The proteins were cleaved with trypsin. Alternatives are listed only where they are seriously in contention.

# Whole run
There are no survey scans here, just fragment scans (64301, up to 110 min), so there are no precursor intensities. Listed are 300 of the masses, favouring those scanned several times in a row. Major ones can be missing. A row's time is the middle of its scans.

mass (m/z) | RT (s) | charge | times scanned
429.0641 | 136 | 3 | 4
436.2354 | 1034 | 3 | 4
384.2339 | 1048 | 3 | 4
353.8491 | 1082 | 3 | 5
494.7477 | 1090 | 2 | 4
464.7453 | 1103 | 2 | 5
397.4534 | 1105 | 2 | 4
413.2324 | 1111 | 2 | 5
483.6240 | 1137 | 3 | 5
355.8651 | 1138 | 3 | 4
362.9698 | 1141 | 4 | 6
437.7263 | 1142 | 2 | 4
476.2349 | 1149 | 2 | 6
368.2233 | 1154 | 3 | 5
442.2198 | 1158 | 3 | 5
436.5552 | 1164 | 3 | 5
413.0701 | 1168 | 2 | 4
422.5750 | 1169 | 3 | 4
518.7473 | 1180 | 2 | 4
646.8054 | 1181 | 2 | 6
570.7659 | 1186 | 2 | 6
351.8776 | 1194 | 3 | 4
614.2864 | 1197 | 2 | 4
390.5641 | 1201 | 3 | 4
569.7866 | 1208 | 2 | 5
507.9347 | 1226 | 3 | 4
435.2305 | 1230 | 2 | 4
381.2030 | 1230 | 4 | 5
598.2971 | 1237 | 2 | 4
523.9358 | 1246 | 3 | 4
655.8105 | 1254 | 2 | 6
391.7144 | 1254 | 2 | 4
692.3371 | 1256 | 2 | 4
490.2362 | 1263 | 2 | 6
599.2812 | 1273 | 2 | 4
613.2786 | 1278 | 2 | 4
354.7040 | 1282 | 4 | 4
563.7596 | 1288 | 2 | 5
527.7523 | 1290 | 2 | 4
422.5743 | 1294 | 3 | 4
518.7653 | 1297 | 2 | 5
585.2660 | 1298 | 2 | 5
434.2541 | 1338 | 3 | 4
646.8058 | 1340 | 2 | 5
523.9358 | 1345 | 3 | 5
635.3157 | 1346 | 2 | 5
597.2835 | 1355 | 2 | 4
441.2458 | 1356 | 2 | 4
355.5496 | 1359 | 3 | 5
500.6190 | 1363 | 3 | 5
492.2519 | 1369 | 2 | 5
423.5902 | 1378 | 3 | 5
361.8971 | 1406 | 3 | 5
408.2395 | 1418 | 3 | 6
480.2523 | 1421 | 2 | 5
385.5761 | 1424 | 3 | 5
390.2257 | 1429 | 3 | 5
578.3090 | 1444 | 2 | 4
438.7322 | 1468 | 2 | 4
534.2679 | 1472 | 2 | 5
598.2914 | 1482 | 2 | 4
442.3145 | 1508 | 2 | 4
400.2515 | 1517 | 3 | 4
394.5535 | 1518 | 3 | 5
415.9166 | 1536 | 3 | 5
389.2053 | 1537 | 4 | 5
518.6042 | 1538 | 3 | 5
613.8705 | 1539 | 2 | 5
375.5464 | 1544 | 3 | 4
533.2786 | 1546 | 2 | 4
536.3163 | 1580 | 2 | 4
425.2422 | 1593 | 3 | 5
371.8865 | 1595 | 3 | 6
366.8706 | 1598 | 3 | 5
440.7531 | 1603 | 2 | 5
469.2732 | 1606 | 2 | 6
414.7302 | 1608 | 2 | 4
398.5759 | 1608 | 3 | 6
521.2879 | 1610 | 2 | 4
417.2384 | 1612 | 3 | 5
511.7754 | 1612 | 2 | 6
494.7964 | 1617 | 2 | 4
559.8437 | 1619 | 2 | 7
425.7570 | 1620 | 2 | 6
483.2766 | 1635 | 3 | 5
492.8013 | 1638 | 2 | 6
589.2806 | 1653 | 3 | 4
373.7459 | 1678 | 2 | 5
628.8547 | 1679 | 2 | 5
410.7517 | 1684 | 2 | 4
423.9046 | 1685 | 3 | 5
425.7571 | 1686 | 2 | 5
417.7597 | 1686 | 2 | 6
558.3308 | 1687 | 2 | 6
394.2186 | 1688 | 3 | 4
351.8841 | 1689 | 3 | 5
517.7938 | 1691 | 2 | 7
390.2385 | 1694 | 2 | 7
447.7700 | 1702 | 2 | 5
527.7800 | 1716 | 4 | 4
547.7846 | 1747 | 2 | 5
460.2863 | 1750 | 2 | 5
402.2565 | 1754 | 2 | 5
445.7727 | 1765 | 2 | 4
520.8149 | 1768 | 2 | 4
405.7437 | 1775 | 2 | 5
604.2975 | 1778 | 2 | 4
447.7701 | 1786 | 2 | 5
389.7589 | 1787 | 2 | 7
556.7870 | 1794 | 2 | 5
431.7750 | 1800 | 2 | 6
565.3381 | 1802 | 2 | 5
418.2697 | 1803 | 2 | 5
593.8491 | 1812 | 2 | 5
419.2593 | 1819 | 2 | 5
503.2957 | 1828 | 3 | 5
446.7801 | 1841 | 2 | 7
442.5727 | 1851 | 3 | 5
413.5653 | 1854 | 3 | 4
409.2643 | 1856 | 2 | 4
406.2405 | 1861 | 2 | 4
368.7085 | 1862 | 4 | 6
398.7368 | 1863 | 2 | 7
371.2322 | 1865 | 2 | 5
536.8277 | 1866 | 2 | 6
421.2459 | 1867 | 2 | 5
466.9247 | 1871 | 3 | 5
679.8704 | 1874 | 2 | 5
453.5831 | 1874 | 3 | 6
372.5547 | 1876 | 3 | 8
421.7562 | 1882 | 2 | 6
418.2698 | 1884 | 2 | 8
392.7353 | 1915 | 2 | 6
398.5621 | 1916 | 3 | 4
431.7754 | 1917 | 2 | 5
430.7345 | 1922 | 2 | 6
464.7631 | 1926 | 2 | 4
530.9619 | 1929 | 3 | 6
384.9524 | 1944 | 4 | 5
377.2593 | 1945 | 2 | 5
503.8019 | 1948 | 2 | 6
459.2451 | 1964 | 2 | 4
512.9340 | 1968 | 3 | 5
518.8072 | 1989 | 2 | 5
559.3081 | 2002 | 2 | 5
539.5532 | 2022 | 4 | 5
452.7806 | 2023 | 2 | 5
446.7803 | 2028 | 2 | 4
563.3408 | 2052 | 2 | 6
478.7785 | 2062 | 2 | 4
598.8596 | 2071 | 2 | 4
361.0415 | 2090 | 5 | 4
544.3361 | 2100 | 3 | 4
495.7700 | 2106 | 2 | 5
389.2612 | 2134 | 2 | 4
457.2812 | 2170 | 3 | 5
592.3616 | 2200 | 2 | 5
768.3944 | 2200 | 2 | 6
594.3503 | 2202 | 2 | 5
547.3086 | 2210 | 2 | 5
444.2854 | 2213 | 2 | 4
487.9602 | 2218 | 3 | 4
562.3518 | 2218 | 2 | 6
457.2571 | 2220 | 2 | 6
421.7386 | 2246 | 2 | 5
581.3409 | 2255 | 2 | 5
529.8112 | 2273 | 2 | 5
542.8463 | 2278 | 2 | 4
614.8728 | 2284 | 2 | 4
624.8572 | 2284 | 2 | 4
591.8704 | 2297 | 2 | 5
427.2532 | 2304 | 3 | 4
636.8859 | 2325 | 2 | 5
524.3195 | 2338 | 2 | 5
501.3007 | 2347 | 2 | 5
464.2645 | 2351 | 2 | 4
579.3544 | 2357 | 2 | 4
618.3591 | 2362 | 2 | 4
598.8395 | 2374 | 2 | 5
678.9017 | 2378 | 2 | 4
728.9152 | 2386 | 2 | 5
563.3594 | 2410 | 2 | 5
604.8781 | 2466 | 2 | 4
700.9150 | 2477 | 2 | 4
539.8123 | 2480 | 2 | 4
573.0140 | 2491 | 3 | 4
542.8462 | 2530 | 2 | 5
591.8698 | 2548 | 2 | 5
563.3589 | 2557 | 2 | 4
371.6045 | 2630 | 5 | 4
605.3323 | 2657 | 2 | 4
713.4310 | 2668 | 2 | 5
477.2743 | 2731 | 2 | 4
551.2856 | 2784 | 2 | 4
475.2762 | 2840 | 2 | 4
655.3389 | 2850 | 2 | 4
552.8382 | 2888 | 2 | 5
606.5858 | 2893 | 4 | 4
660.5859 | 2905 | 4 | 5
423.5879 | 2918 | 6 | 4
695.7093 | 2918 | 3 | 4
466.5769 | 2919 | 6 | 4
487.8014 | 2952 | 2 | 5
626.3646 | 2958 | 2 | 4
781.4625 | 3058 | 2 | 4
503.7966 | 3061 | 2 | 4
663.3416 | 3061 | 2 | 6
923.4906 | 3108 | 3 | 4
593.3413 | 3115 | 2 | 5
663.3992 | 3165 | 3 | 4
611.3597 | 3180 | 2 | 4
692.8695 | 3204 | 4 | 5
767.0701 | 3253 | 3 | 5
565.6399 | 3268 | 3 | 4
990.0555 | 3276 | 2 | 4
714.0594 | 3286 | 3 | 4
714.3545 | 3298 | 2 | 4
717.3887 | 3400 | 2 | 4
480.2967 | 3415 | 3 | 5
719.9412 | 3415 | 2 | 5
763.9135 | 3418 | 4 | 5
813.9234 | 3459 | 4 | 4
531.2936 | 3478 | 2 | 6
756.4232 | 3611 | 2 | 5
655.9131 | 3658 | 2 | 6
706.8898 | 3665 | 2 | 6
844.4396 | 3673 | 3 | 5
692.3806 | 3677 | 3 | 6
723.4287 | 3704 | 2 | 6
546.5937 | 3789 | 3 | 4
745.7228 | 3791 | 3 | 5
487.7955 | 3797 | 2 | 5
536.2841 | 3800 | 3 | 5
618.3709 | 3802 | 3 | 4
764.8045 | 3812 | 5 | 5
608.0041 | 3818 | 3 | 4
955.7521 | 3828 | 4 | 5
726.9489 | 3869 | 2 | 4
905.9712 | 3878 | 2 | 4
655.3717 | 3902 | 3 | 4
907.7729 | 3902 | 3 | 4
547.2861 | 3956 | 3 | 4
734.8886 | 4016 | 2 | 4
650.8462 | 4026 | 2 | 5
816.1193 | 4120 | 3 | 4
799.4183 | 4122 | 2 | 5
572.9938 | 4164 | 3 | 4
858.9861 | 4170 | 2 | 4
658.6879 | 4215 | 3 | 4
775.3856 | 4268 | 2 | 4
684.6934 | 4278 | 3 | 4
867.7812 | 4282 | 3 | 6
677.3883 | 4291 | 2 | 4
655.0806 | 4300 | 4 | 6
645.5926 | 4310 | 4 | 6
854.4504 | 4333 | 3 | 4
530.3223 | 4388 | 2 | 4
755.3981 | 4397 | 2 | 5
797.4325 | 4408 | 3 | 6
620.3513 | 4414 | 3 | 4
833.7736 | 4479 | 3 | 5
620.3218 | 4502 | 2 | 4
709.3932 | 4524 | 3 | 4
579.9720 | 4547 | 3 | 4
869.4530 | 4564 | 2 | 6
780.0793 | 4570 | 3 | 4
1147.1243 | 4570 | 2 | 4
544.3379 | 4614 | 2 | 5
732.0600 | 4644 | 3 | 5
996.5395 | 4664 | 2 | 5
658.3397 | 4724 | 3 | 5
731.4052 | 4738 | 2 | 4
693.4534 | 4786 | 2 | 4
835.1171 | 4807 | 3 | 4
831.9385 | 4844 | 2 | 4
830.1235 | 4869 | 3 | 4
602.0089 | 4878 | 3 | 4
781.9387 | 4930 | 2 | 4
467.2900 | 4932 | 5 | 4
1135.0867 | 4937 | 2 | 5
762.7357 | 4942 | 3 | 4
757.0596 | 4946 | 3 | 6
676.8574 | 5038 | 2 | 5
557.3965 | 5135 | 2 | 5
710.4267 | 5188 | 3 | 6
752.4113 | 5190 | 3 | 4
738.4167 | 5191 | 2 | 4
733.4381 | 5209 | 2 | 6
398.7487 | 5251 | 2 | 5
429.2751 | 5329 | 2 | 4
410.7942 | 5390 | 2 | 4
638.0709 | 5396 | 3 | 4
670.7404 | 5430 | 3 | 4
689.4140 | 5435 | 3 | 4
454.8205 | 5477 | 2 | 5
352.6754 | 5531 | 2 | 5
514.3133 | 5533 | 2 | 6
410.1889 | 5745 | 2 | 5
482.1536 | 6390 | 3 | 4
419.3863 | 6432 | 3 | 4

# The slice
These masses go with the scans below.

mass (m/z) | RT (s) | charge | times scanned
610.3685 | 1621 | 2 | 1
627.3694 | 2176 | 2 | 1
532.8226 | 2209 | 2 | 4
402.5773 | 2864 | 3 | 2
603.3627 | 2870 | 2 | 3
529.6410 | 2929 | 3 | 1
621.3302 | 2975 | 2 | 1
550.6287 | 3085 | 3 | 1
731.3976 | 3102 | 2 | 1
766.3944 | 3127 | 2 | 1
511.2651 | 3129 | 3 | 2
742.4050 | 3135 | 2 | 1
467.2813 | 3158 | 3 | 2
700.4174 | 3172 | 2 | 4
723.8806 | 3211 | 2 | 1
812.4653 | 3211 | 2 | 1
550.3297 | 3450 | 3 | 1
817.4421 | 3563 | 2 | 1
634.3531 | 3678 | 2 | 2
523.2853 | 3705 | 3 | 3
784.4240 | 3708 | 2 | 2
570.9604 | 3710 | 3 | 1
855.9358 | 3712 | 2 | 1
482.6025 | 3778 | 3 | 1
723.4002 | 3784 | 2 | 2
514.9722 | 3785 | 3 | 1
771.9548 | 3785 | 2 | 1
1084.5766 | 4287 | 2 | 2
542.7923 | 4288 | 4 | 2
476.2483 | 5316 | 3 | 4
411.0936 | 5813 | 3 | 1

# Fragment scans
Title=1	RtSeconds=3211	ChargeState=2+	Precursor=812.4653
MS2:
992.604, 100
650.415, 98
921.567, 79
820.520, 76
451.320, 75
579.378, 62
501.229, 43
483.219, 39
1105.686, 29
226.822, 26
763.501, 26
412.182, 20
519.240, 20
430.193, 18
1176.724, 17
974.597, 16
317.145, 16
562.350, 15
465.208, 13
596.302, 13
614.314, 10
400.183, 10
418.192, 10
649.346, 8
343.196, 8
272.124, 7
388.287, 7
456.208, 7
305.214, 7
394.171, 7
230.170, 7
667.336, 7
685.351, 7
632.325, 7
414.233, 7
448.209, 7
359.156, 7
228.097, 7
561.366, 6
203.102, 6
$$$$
Sequence: TTSSAAIATGLAQK(tmtpro)
Certainty: 99%
Fragment matches: b2 = 203.102, b3-H2O = 272.124, whole tag = 305.214, internal-SSAA = 317.145, internal-SAAI = 343.196, b4-H2O = 359.156, b5-H2O = 430.193, y1 = 451.320, b6-H2O = 501.229, b6 = 519.240, y2-H2O = 561.366, y2-NH3 = 562.350, y2 = 579.378, b7-H2O = 614.314, b7 = 632.325, y3 = 650.415, b8-H2O = 685.351, y4 = 763.501, y5 = 820.520, y6 = 921.567, y7-H2O = 974.597, y7 = 992.604, y8 = 1105.686, y9 = 1176.724

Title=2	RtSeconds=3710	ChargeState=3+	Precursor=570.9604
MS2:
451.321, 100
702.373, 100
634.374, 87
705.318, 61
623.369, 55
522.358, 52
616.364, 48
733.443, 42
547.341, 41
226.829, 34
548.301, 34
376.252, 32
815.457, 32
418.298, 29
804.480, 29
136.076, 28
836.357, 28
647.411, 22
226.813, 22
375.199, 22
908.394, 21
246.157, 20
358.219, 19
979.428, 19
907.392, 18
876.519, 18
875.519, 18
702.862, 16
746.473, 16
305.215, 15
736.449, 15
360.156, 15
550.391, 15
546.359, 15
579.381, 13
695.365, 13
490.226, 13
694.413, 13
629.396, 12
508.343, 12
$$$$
Sequence: (tmtpro)-LESVAAMSQDEAR
Certainty: 99%
Fragment matches: y2 = 246.157, whole tag = 305.215, y3 = 375.199, b1 = 418.298, y4 = 490.226, b2 = 547.341, b3-H2O = 616.364, b3 = 634.374, y6 = 705.318, b4 = 733.443, b5 = 804.480, y7 = 836.357, b6 = 875.519, b6 M+1 = 876.519, y8 = 907.392

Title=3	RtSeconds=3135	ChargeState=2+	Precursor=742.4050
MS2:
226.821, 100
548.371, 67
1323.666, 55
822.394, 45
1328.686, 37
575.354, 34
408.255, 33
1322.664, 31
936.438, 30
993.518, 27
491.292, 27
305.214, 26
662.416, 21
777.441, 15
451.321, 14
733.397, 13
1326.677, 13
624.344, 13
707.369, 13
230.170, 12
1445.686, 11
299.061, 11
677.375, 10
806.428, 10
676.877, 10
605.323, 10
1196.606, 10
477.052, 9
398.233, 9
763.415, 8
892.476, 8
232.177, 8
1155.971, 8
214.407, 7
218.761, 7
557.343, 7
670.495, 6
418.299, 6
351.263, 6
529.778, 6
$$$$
Sequence: (tmtpro)-WTDDNPK(tmtpro)
Certainty: 99%
Fragment matches: whole tag = 305.214, y1 = 451.321, b1 = 491.292, y2 = 548.371, y3 = 662.416, b3 = 707.369, p-H2O++ = 733.397, y4 = 777.441, b4 = 822.394, y5 = 892.476, b5 = 936.438, y6 = 993.518

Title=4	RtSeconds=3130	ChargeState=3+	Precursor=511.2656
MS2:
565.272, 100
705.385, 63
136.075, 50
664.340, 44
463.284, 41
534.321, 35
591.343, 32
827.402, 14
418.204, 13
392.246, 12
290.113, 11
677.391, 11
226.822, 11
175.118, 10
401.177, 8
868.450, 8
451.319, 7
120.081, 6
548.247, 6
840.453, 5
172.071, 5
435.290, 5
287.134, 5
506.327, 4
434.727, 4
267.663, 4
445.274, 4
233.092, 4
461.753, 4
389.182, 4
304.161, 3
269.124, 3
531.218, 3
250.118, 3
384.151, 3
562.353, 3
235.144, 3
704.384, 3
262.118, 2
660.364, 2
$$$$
Sequence: (tmtpro)-SAAGNYVFNER
Certainty: 99%
Fragment matches: imm F = 120.081, imm Y = 136.075, internal-GN = 172.071, y1 = 175.118, internal-FN = 262.118, y2-NH3 = 287.134, y2 = 304.161, b1 = 392.246, y3-NH3 = 401.177, y3 = 418.204, a2 = 435.290, b2-H2O = 445.274, b2 = 463.284, a3 = 506.327, b3 = 534.321, y4-NH3 = 548.247, y4 = 565.272, b4 = 591.343, y5 = 664.340, a5 = 677.391, b5 = 705.385, y6 = 827.402, a6 = 840.453, b6 = 868.450

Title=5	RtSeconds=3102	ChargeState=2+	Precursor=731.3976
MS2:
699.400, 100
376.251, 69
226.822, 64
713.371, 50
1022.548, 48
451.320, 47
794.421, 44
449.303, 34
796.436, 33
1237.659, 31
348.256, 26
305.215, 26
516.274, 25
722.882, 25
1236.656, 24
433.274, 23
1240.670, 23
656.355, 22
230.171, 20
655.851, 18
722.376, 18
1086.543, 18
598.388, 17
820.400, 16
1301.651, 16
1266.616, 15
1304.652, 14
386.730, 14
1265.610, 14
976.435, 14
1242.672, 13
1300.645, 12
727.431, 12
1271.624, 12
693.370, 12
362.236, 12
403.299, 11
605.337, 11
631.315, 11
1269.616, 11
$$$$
Sequence: (tmtpro)-APM(ox)DEFK(tmtpro)
Certainty: 95%
Fragment matches: whole tag = 305.215, a1 = 348.256, b1 = 376.251, y1 = 451.320, y2 = 598.388, p-CH4SO++ = 699.400, p-NH3++ = 722.882, y3 = 727.431, y6-CH4SO = 1022.548, y6 = 1086.543

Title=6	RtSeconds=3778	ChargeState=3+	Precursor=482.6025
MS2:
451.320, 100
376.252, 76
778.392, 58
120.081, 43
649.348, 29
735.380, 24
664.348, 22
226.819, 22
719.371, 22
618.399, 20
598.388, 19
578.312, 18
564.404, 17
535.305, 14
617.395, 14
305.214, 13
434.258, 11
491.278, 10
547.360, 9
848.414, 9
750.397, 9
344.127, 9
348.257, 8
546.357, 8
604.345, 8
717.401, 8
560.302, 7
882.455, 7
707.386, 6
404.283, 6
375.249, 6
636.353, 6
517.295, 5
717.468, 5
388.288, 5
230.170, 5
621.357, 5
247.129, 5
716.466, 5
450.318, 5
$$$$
Relative to scan 5, the neutral mass is about 15.99 Da lighter. Recurring here: scan 5's b1, y1 and y2.
Sequence: (tmtpro)-APMDEFK(tmtpro)
Certainty: 99%
Fragment matches: imm F = 120.081, whole tag = 305.214, internal-PMD = 344.127, a1 = 348.257, b1 = 376.252, y1 = 451.320, y2 = 598.388, b3 = 604.345, b4 = 719.371, b5 = 848.414

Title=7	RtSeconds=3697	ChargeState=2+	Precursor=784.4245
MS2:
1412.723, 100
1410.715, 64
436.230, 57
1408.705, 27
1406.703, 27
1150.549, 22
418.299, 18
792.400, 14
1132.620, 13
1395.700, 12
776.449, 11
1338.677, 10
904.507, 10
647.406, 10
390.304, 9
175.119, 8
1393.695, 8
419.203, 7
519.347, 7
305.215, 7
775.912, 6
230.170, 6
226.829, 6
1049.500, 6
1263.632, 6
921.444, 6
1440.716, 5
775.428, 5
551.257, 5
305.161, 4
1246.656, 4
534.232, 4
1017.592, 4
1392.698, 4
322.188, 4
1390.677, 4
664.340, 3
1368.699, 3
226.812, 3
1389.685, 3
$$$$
Sequence: (tmtpro)-LTQEQLDNFR
Certainty: 99%
Fragment matches: y1 = 175.119, y2-NH3 = 305.161, whole tag = 305.215, y2 = 322.188, a1 = 390.304, b1 = 418.299, y3-NH3 = 419.203, y3 = 436.230, b2 = 519.347, y4-NH3 = 534.232, y4 = 551.257, b3 = 647.406, y5 = 664.340, p-NH3++ = 775.912, b4 = 776.449, y6 = 792.400, b5 = 904.507, y7 = 921.444, b6 = 1017.592, y8 = 1049.500, b7 = 1132.620, y9 = 1150.549, b8 = 1246.656

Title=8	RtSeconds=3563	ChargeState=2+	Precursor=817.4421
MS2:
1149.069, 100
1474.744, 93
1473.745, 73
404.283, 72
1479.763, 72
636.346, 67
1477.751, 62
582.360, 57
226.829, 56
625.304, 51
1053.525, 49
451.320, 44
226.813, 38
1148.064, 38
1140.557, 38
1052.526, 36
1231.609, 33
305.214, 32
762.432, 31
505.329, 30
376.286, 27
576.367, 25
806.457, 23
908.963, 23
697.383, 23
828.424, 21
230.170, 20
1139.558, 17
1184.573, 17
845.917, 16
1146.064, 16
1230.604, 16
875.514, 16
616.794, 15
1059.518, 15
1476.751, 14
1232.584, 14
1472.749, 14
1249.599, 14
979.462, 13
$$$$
Sequence: (tmtpro)-VTATEMDMK(tmtpro)
Certainty: 99%
Fragment matches: whole tag = 305.214, a1 = 376.286, b1 = 404.283, y1 = 451.320, b2 = 505.329, b3 = 576.367, y2 = 582.360, y3 = 697.383, b5 = 806.457, y4 = 828.424, b7 = 1052.526, y8 = 1230.604
Probable co-eluting peptide: (tmtpro)-GGTLELVNDNRNNDNYALR (3+), giving y5 = 636.346, b5 = 762.432, b6 = 875.514, y8 = 979.462, y10 = 1249.599

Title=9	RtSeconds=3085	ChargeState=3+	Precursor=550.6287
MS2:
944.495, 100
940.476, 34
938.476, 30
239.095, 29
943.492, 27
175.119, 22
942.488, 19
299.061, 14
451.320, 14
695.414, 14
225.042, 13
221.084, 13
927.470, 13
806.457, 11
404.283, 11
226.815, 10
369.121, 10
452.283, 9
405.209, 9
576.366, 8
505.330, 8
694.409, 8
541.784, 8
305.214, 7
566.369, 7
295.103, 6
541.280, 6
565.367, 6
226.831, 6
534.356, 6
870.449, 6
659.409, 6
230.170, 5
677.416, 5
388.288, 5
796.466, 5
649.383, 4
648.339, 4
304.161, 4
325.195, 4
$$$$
Sequence: (tmtpro)-VTATEM(ox)DMK(tmtpro)
Certainty: 45%
Also possible: (tmtpro)-VTATEMDM(ox)K(tmtpro) (confidence 40%)
The peaks do not settle the modification site.
Fragment matches, assuming the first: whole tag = 305.214, b1 = 404.283, y1 = 451.320, b2 = 505.330, b3 = 576.366, b4-H2O = 659.409, b4 = 677.416, b5 = 806.457

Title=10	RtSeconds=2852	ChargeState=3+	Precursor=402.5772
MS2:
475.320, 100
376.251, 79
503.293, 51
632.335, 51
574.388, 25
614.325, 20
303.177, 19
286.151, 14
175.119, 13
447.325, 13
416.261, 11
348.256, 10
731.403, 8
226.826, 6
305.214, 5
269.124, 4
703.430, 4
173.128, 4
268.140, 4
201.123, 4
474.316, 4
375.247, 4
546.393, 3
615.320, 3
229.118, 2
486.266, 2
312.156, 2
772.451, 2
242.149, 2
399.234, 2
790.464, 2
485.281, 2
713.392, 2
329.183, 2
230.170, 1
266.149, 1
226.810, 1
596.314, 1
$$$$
Sequence: (tmtpro)-AVVESIQR
Certainty: 99%
Fragment matches: internal-SI-CO = 173.128, y1 = 175.119, internal-SI = 201.123, internal-VE = 229.118, internal-IQ = 242.149, y2-NH3 = 286.151, y2 = 303.177, whole tag = 305.214, internal-SIQ = 329.183, a1 = 348.256, b1 = 376.251, y3-NH3 = 399.234, y3 = 416.261, a2 = 447.325, b2 = 475.320, y4-H2O = 485.281, y4-NH3 = 486.266, y4 = 503.293, a3 = 546.393, b3 = 574.388, y5-H2O = 614.325, y5 = 632.335, b4 = 703.430, y6-H2O = 713.392, y6 = 731.403, b5-H2O = 772.451, b5 = 790.464

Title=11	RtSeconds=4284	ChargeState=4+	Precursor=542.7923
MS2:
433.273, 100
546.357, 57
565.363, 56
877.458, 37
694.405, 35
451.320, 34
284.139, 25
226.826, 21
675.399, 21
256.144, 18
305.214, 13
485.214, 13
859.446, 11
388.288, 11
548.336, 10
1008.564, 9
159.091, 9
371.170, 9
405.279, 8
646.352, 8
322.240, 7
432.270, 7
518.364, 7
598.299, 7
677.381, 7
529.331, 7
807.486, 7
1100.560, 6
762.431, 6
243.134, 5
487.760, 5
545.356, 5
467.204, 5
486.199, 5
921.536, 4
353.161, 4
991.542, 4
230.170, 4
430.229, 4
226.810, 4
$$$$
Sequence: (tmtpro)-QLESDPWSNIENK(tmtpro)
Certainty: 99%
Fragment matches: imm W = 159.091, internal-LE = 243.134, internal-PW-CO = 256.144, internal-PW = 284.139, whole tag = 305.214, internal-PWS-H2O = 353.161, internal-PWS = 371.170, a1 = 405.279, b1 = 433.273, y1 = 451.320, internal-PWSN = 485.214, internal-SDPW = 486.199, a2 = 518.364, b2-NH3 = 529.331, b2 = 546.357, y2-NH3 = 548.336, y2 = 565.363, internal-PWSNI = 598.299, y8++ = 646.352, b3 = 675.399, y3-NH3 = 677.381, y3 = 694.405, b4 = 762.431, y4 = 807.486, b5-H2O = 859.446, b5 = 877.458, y5 = 921.536, y6-NH3 = 991.542, y6 = 1008.564

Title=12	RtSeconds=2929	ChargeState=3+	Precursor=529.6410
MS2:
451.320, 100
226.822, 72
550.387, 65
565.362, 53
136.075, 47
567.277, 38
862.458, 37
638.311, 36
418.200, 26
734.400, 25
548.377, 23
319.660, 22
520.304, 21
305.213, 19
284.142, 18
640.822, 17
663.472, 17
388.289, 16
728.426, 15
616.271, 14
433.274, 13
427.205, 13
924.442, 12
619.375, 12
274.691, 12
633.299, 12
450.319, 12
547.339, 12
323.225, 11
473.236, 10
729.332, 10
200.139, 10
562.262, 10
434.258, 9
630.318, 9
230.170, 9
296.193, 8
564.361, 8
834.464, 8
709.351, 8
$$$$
Sequence: (tmtpro)-M(ox)DAQSAIVK(tmtpro)
Certainty: 99%
Fragment matches: whole tag = 305.213, y1 = 451.320, y2 = 550.387, b2 = 567.277, b3 = 638.311, y3 = 663.472, b6 = 924.442

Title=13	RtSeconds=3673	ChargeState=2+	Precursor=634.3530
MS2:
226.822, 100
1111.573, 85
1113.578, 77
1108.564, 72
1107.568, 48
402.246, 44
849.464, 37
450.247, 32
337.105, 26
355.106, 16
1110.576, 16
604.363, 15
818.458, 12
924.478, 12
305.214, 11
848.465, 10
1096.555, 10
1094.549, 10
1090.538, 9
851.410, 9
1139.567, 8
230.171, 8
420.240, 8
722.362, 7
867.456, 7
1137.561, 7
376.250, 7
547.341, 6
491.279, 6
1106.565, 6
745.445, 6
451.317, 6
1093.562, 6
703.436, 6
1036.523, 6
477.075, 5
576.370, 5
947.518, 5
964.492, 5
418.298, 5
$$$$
Sequence: (tmtpro)-DAIVDQFR
Certainty: 90%
Fragment matches: whole tag = 305.214, b1 = 420.240, y3 = 450.247, b2 = 491.279, a3 = 576.370, b3 = 604.363, b4 = 703.436, b5 = 818.458, y7 = 848.465

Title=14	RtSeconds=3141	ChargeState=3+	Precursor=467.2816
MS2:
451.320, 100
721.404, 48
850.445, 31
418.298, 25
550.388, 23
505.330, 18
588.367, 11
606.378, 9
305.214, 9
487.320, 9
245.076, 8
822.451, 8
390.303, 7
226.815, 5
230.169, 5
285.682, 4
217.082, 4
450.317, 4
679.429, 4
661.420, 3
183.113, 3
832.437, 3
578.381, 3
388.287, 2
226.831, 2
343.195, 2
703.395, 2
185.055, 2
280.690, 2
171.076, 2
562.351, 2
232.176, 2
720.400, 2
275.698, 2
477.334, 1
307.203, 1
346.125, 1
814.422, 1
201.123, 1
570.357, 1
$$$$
Sequence: (tmtpro)-LSTDEVK(tmtpro)
Certainty: 98%
Fragment matches: internal-TD = 217.082, internal-DE = 245.076, y2++ = 275.698, whole tag = 305.214, internal-TDE = 346.125, a1 = 390.303, b1 = 418.298, y1 = 451.320, a2 = 477.334, b2-H2O = 487.320, b2 = 505.330, y2 = 550.388, a3 = 578.381, b3-H2O = 588.367, b3 = 606.378, y3-H2O = 661.420, y3 = 679.429, b4-H2O = 703.395, b4 = 721.404, a5 = 822.451, b5-H2O = 832.437, b5 = 850.445

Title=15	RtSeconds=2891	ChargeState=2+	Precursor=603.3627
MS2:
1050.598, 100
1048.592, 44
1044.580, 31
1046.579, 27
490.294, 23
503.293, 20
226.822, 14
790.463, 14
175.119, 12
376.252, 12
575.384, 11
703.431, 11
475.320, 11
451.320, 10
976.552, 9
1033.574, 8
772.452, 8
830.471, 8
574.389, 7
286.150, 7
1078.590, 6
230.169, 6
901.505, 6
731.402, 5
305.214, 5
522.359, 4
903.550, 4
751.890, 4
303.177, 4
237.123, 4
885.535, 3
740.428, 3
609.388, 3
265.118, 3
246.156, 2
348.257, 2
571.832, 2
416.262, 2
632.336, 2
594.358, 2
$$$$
The same neutral mass as scan 10, in a different charge state. Shared peaks include that scan's b4, b5, y1, y2, y3, y4, y5 and y6.
Sequence: (tmtpro)-AVVESIQR
Certainty: 99%
Fragment matches: y1 = 175.119, y2-NH3 = 286.150, y2 = 303.177, whole tag = 305.214, a1 = 348.257, b1 = 376.252, y3 = 416.262, b2 = 475.320, y4 = 503.293, b3 = 574.389, p-H2O++ = 594.358, y5 = 632.336, b4 = 703.431, y6 = 731.402, b5-H2O = 772.452, b5 = 790.463, y7 = 830.471, b6-H2O = 885.535, b6 = 903.550

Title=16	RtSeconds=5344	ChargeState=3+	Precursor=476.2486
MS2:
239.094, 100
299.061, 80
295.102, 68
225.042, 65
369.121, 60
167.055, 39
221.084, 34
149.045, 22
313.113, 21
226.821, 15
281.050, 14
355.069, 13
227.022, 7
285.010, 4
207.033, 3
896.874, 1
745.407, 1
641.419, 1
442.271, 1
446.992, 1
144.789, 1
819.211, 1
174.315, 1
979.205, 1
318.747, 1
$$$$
Sequence: none found

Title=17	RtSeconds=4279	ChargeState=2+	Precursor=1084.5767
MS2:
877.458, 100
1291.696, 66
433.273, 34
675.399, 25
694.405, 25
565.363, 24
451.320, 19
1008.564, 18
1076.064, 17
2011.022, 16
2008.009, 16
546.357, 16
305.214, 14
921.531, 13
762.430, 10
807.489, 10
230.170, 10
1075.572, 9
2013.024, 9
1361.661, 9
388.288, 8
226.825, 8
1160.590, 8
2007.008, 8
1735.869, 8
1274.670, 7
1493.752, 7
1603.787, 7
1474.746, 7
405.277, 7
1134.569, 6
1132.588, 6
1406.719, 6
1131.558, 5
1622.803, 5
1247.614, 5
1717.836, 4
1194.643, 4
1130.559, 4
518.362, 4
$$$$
The same neutral mass as scan 11, in a different charge state and at about the same time. Shared peaks include that scan's b4, b5, y1, y2, y3, y4, y5 and y6.
Sequence: (tmtpro)-QLESDPWSNIENK(tmtpro)
Certainty: 99%
Fragment matches: whole tag = 305.214, a1 = 405.277, b1 = 433.273, y1 = 451.320, a2 = 518.362, b2 = 546.357, y2 = 565.363, b3 = 675.399, y3 = 694.405, b4 = 762.430, y4 = 807.489, b5 = 877.458, y5 = 921.531, y6 = 1008.564, p-H2O++ = 1075.572, p-NH3++ = 1076.064, a7 = 1132.588, b7 = 1160.590, y7 = 1194.643, b8 = 1247.614, y8-NH3 = 1274.670, y8 = 1291.696, b9 = 1361.661, y9 = 1406.719, b10 = 1474.746, y10 = 1493.752, b11 = 1603.787, y11 = 1622.803, b12 = 1717.836, y12 = 1735.869

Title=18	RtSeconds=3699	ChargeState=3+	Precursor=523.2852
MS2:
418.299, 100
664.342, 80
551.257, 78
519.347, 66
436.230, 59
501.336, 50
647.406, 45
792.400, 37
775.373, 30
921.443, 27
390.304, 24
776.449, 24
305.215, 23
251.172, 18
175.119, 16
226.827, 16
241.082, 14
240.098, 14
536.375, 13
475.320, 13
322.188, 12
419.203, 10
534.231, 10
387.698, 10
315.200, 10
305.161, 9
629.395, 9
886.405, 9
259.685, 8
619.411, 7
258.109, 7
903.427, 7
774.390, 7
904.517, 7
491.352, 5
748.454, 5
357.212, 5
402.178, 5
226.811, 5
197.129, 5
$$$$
The same neutral mass as scan 7, at another charge and at about the same time. Shared peaks include that scan's b4, y1, y2, y3, y4, y5, y6 and y7.
Sequence: (tmtpro)-LTQEQLDNFR
Certainty: 99%
Fragment matches: y1 = 175.119, internal-QE-H2O = 240.098, internal-QE = 258.109, y2-NH3 = 305.161, whole tag = 305.215, y2 = 322.188, y6-H2O++ = 387.698, a1 = 390.304, b1 = 418.299, y3-NH3 = 419.203, y3 = 436.230, a2 = 491.352, b2-H2O = 501.336, b2 = 519.347, y4-NH3 = 534.231, y4 = 551.257, a3 = 619.411, b3-H2O = 629.395, b3 = 647.406, y5 = 664.342, a4 = 748.454, y6-H2O = 774.390, y6-NH3 = 775.373, b4 = 776.449, y6 = 792.400, y7-H2O = 903.427, y7 = 921.443

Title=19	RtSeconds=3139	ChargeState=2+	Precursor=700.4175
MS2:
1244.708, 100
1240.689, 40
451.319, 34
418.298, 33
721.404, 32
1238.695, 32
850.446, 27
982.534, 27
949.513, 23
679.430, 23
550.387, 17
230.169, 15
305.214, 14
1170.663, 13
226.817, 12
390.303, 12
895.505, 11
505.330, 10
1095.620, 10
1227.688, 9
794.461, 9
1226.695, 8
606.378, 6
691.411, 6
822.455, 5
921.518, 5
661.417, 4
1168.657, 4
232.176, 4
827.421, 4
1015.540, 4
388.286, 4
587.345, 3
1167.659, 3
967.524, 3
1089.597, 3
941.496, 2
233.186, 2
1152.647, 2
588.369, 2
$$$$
Same neutral mass as scan 14, at another charge and at about the same time. The peaks in common include scan 14's b1, b2, b3, b4, b5, y1, y2 and y3.
Sequence: (tmtpro)-LSTDEVK(tmtpro)
Certainty: 99%
Fragment matches: whole tag = 305.214, a1 = 390.303, b1 = 418.298, y1 = 451.319, b2 = 505.330, y2 = 550.387, b3-H2O = 588.369, b3 = 606.378, y3-H2O = 661.417, y3 = 679.430, p-H2O++ = 691.411, b4 = 721.404, y4 = 794.461, a5 = 822.455, b5 = 850.446, y5 = 895.505, a6 = 921.518, b6 = 949.513, y6 = 982.534

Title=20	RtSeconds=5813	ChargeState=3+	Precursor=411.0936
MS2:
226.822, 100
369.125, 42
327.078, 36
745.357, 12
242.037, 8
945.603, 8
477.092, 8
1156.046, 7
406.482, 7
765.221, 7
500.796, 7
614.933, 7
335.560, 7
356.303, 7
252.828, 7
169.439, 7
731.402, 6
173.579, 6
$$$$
Sequence: unknown

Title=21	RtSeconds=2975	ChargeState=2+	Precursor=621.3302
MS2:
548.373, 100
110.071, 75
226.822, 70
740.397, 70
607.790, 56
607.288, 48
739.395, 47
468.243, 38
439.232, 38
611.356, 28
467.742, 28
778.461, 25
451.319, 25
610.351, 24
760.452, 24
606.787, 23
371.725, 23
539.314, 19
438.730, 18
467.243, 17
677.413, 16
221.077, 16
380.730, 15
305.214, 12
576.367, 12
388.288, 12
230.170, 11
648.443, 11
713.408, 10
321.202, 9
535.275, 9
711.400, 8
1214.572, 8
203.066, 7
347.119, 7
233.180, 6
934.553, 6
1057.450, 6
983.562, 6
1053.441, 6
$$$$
Sequence: (tmtpro)-LGTTTVGSSD
Certainty: 85%
Fragment matches: y2-H2O = 203.066, y2 = 221.077, whole tag = 305.214, y4-H2O = 347.119, a3 = 548.373, b3 = 576.367, b4 = 677.413, b5-H2O = 760.452, b5 = 778.461, b7 = 934.553

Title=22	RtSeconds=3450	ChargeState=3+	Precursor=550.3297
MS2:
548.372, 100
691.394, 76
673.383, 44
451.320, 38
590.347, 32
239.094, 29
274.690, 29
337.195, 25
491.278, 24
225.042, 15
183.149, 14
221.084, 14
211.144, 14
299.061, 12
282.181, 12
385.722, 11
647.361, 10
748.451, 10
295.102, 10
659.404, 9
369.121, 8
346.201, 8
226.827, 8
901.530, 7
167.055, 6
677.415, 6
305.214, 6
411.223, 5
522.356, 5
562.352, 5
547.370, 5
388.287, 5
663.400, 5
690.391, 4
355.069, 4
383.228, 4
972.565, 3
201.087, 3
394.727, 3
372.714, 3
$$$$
Sequence: (tmtpro)-GEVTPLAEPK(tmtpro)
Certainty: 99%
Fragment matches: internal-PL-CO = 183.149, internal-AE = 201.087, internal-PL = 211.144, y2++ = 274.690, internal-PLA = 282.181, whole tag = 305.214, internal-TPLA = 383.228, internal-PLAE = 411.223, y1 = 451.320, b2 = 491.278, y2 = 548.372, a3 = 562.352, b3 = 590.347, y3-H2O = 659.404, a4 = 663.400, b4-H2O = 673.383, y3 = 677.415, b4 = 691.394, y4 = 748.451, b6 = 901.530, b7 = 972.565

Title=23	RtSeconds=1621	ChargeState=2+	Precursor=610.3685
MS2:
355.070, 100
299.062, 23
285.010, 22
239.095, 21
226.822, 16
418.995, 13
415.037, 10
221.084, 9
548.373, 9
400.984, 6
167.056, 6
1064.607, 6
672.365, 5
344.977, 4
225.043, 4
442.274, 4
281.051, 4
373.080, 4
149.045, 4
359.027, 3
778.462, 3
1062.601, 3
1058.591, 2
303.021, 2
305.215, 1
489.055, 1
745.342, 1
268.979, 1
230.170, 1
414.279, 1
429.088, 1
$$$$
Sequence: none found

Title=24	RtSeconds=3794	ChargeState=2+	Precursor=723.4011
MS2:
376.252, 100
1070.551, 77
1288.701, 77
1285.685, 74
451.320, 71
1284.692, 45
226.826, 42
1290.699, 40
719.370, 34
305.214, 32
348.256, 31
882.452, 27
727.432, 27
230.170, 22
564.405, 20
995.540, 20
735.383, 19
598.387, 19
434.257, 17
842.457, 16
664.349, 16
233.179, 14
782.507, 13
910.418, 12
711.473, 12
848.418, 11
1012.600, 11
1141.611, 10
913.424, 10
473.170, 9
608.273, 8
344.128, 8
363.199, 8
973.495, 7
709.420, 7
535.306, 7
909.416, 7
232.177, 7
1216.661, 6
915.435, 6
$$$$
The same neutral mass as scan 6, at another charge and at about the same time. Recurring here: that scan's b1, b4, b5, y1 and y2.
Sequence: (tmtpro)-APMDEFK(tmtpro)
Certainty: 99%
Fragment matches: whole tag = 305.214, internal-PMD = 344.128, a1 = 348.256, b1 = 376.252, y1 = 451.320, internal-PMDE = 473.170, y2 = 598.387, y3-H2O = 709.420, b4 = 719.370, y3 = 727.432, y4 = 842.457, b5 = 848.418, y5 = 973.495, y6 = 1070.551

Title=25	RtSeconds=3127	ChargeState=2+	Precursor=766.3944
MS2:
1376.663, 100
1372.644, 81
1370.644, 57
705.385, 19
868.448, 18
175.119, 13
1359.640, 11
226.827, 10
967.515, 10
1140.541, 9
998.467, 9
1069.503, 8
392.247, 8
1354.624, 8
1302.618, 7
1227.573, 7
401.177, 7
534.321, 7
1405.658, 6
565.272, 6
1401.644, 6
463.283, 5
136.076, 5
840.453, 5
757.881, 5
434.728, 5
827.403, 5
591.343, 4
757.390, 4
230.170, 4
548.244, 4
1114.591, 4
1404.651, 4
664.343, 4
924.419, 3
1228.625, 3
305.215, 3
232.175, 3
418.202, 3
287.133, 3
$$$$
Same neutral mass as scan 4, at another charge and at about the same time. Shared peaks include scan 4's b4, b5, b6, y1, y3, y4, y5 and y6.
Sequence: (tmtpro)-SAAGNYVFNER
Certainty: 99%
Fragment matches: imm Y = 136.076, y1 = 175.119, y2-NH3 = 287.133, whole tag = 305.215, b1 = 392.247, y3-NH3 = 401.177, y3 = 418.202, b2 = 463.283, b3 = 534.321, y4-NH3 = 548.244, y4 = 565.272, b4 = 591.343, y5 = 664.343, b5 = 705.385, p-H2O++ = 757.390, p-NH3++ = 757.881, y6 = 827.403, a6 = 840.453, b6 = 868.448, y7-NH3 = 924.419, b7 = 967.515, y8 = 998.467, y9 = 1069.503, b8 = 1114.591, y10 = 1140.541, b9 = 1228.625

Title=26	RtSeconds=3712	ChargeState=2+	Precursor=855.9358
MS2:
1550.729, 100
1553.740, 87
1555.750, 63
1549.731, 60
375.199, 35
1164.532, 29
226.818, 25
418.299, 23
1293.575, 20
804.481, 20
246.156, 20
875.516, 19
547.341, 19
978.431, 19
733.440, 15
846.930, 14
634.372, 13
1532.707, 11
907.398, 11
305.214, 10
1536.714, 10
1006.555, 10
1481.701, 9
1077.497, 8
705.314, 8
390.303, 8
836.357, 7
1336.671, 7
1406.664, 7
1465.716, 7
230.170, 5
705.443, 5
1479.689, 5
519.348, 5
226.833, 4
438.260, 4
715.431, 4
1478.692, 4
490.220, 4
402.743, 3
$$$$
Same neutral mass as scan 2, at another charge and at about the same time. Recurring here: scan 2's b4, b5, b6, y2, y3, y6, y7 and y8.
Sequence: (tmtpro)-LESVAAMSQDEAR
Certainty: 99%
Fragment matches: y2 = 246.156, whole tag = 305.214, y3 = 375.199, a1 = 390.303, b1 = 418.299, a2 = 519.348, b2 = 547.341, b3 = 634.372, y6 = 705.314, a4 = 705.443, b4-H2O = 715.431, b4 = 733.440, b5 = 804.481, y7 = 836.357, p-H2O++ = 846.930, b6 = 875.516, y8 = 907.398, y9 = 978.431, b7 = 1006.555, y10 = 1077.497, y11 = 1164.532, y12 = 1293.575, b10 = 1336.671, b11 = 1465.716

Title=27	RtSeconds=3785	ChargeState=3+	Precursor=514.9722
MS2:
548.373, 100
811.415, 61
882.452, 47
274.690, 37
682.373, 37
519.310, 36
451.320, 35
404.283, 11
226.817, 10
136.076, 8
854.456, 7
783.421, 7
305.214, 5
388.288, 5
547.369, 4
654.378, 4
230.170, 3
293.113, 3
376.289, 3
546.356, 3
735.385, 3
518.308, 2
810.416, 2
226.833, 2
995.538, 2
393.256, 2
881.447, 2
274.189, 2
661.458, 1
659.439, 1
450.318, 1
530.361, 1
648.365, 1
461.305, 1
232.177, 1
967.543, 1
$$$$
Sequence: (tmtpro)-VDYEAIPK(tmtpro)
Certainty: 99%
Fragment matches: imm Y = 136.076, y2++ = 274.690, internal-YE = 293.113, whole tag = 305.214, a1 = 376.289, b1 = 404.283, y1 = 451.320, b2 = 519.310, y2-H2O = 530.361, y2 = 548.373, a3 = 654.378, y3 = 661.458, b3 = 682.373, a4 = 783.421, b4 = 811.415, a5 = 854.456, b5 = 882.452, a6 = 967.543, b6 = 995.538

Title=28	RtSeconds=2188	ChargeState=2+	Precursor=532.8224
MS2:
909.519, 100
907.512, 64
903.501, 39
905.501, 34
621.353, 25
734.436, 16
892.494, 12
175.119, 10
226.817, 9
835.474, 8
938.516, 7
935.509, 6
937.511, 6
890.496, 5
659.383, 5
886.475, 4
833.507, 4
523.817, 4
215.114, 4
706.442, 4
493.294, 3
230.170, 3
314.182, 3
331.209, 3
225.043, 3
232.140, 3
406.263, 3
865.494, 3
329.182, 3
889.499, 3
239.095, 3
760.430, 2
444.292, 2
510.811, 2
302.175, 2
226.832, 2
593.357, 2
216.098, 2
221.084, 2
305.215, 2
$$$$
Sequence: (tmtpro)-TSQIVGR
Certainty: 99%
Fragment matches: y1 = 175.119, y2-NH3 = 215.114, y2 = 232.140, whole tag = 305.215, y3-NH3 = 314.182, internal-SQI = 329.182, y3 = 331.209, b1 = 406.263, y4 = 444.292, b2 = 493.294, p-H2O++ = 523.817, a3 = 593.357, b3 = 621.353, y6 = 659.383, a4 = 706.442, b4 = 734.436, b5 = 833.507

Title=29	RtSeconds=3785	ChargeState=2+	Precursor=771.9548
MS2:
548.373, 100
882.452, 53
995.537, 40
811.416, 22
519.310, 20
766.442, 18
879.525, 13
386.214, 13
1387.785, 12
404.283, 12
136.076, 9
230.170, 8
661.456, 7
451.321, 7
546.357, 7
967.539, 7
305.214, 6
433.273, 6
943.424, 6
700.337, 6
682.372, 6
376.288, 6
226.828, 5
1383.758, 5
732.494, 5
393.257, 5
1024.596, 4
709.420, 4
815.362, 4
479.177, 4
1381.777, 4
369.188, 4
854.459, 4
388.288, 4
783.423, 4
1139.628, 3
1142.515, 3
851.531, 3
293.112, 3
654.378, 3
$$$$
The same neutral mass as scan 27, at another charge and at about the same time. Shared peaks include that scan's b2, b3, b4, b5, b6, y1, y2 and y3.
Sequence: (tmtpro)-VDYEAIPK(tmtpro)
Certainty: 99%
Fragment matches: imm Y = 136.076, internal-YE = 293.112, whole tag = 305.214, a1 = 376.288, b1 = 404.283, y1 = 451.321, internal-DYEA = 479.177, b2 = 519.310, y2 = 548.373, a3 = 654.378, y3 = 661.456, b3 = 682.372, y4 = 732.494, a4 = 783.423, b4 = 811.416, a5 = 854.459, b5 = 882.452, a6 = 967.539, b6 = 995.537, y6 = 1024.596, y7 = 1139.628
Probable co-eluting peptide: (tmtpro)-QLYGLYEAQQDNAEPNR (3+), giving y3 = 386.214, b2 = 546.357, y6 = 700.337, b3 = 709.420, b4 = 766.442, y7 = 815.362, b5 = 879.525, y8 = 943.424, y10 = 1142.515

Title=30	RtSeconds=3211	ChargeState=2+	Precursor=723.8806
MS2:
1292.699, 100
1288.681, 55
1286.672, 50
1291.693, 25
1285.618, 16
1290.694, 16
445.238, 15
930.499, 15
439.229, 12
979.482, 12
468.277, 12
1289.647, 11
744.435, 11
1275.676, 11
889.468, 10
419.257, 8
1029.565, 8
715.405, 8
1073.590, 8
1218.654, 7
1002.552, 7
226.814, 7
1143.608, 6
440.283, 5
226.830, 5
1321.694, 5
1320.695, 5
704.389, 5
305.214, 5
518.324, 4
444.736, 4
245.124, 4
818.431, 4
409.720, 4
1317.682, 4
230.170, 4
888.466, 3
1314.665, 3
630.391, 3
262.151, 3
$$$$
Sequence: (tmtpro)-YPQSLDTYR
Certainty: 90%
Fragment matches: whole tag = 305.214, y3 = 439.229, a1 = 440.283, b1 = 468.277, y8 = 979.482
Probable co-eluting peptide: (tmtpro)-NVGENALAISR (2+), giving y2 = 262.151, b2 = 518.324, y6 = 630.391, b4 = 704.389, y7 = 744.435, b5 = 818.431, b6 = 889.468, y9 = 930.499, b7 = 1002.552, y10 = 1029.565, b8 = 1073.590

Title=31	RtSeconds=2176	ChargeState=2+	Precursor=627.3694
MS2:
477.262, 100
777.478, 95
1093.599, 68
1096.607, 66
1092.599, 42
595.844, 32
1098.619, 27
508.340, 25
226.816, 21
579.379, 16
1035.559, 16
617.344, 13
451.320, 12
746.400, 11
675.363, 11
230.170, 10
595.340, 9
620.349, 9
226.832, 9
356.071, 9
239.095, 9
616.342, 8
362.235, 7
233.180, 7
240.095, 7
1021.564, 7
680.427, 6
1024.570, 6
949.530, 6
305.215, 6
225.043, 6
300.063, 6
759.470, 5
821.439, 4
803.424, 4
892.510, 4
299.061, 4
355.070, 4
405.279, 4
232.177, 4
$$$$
Sequence: (tmtpro)-GDPTAGK(tmtpro)
Certainty: 99%
Fragment matches: whole tag = 305.215, b1 = 362.235, y1 = 451.320, b2 = 477.262, y2 = 508.340, y3 = 579.379, b4 = 675.363, y4 = 680.427, b5 = 746.400, y5-H2O = 759.470, y5 = 777.478, b6 = 803.424, y6 = 892.510

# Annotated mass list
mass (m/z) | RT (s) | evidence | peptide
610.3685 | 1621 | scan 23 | unlabelled
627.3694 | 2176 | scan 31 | (tmtpro)-GDPTAGK(tmtpro)
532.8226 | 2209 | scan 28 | (tmtpro)-TSQIVGR
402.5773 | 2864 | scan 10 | (tmtpro)-AVVESIQR
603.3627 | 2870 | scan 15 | (tmtpro)-AVVESIQR
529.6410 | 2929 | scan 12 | (tmtpro)-M(ox)DAQSAIVK(tmtpro)
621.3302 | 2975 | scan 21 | (tmtpro)-LGTTTVGSSD
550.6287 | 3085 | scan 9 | (tmtpro)-VTATEM(ox)DMK(tmtpro) (site uncertain)
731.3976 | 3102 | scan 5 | (tmtpro)-APM(ox)DEFK(tmtpro)
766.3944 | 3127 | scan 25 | (tmtpro)-SAAGNYVFNER
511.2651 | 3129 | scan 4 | (tmtpro)-SAAGNYVFNER
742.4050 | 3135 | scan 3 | (tmtpro)-WTDDNPK(tmtpro)
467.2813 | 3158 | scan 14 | (tmtpro)-LSTDEVK(tmtpro)
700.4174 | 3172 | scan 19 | (tmtpro)-LSTDEVK(tmtpro)
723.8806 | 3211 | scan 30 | (tmtpro)-YPQSLDTYR
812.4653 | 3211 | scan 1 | TTSSAAIATGLAQK(tmtpro)
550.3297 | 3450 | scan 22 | (tmtpro)-GEVTPLAEPK(tmtpro)
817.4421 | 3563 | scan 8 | (tmtpro)-VTATEMDMK(tmtpro)
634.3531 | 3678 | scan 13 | (tmtpro)-DAIVDQFR
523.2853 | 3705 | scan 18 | (tmtpro)-LTQEQLDNFR
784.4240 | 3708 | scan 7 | (tmtpro)-LTQEQLDNFR
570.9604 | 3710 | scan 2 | (tmtpro)-LESVAAMSQDEAR
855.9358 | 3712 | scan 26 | (tmtpro)-LESVAAMSQDEAR
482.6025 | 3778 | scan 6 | (tmtpro)-APMDEFK(tmtpro)
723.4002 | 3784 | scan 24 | (tmtpro)-APMDEFK(tmtpro)
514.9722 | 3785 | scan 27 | (tmtpro)-VDYEAIPK(tmtpro)
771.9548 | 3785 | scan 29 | (tmtpro)-VDYEAIPK(tmtpro)
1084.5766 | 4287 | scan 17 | (tmtpro)-QLESDPWSNIENK(tmtpro)
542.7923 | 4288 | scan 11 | (tmtpro)-QLESDPWSNIENK(tmtpro)
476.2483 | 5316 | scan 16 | unlabelled
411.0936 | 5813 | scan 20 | unlabelled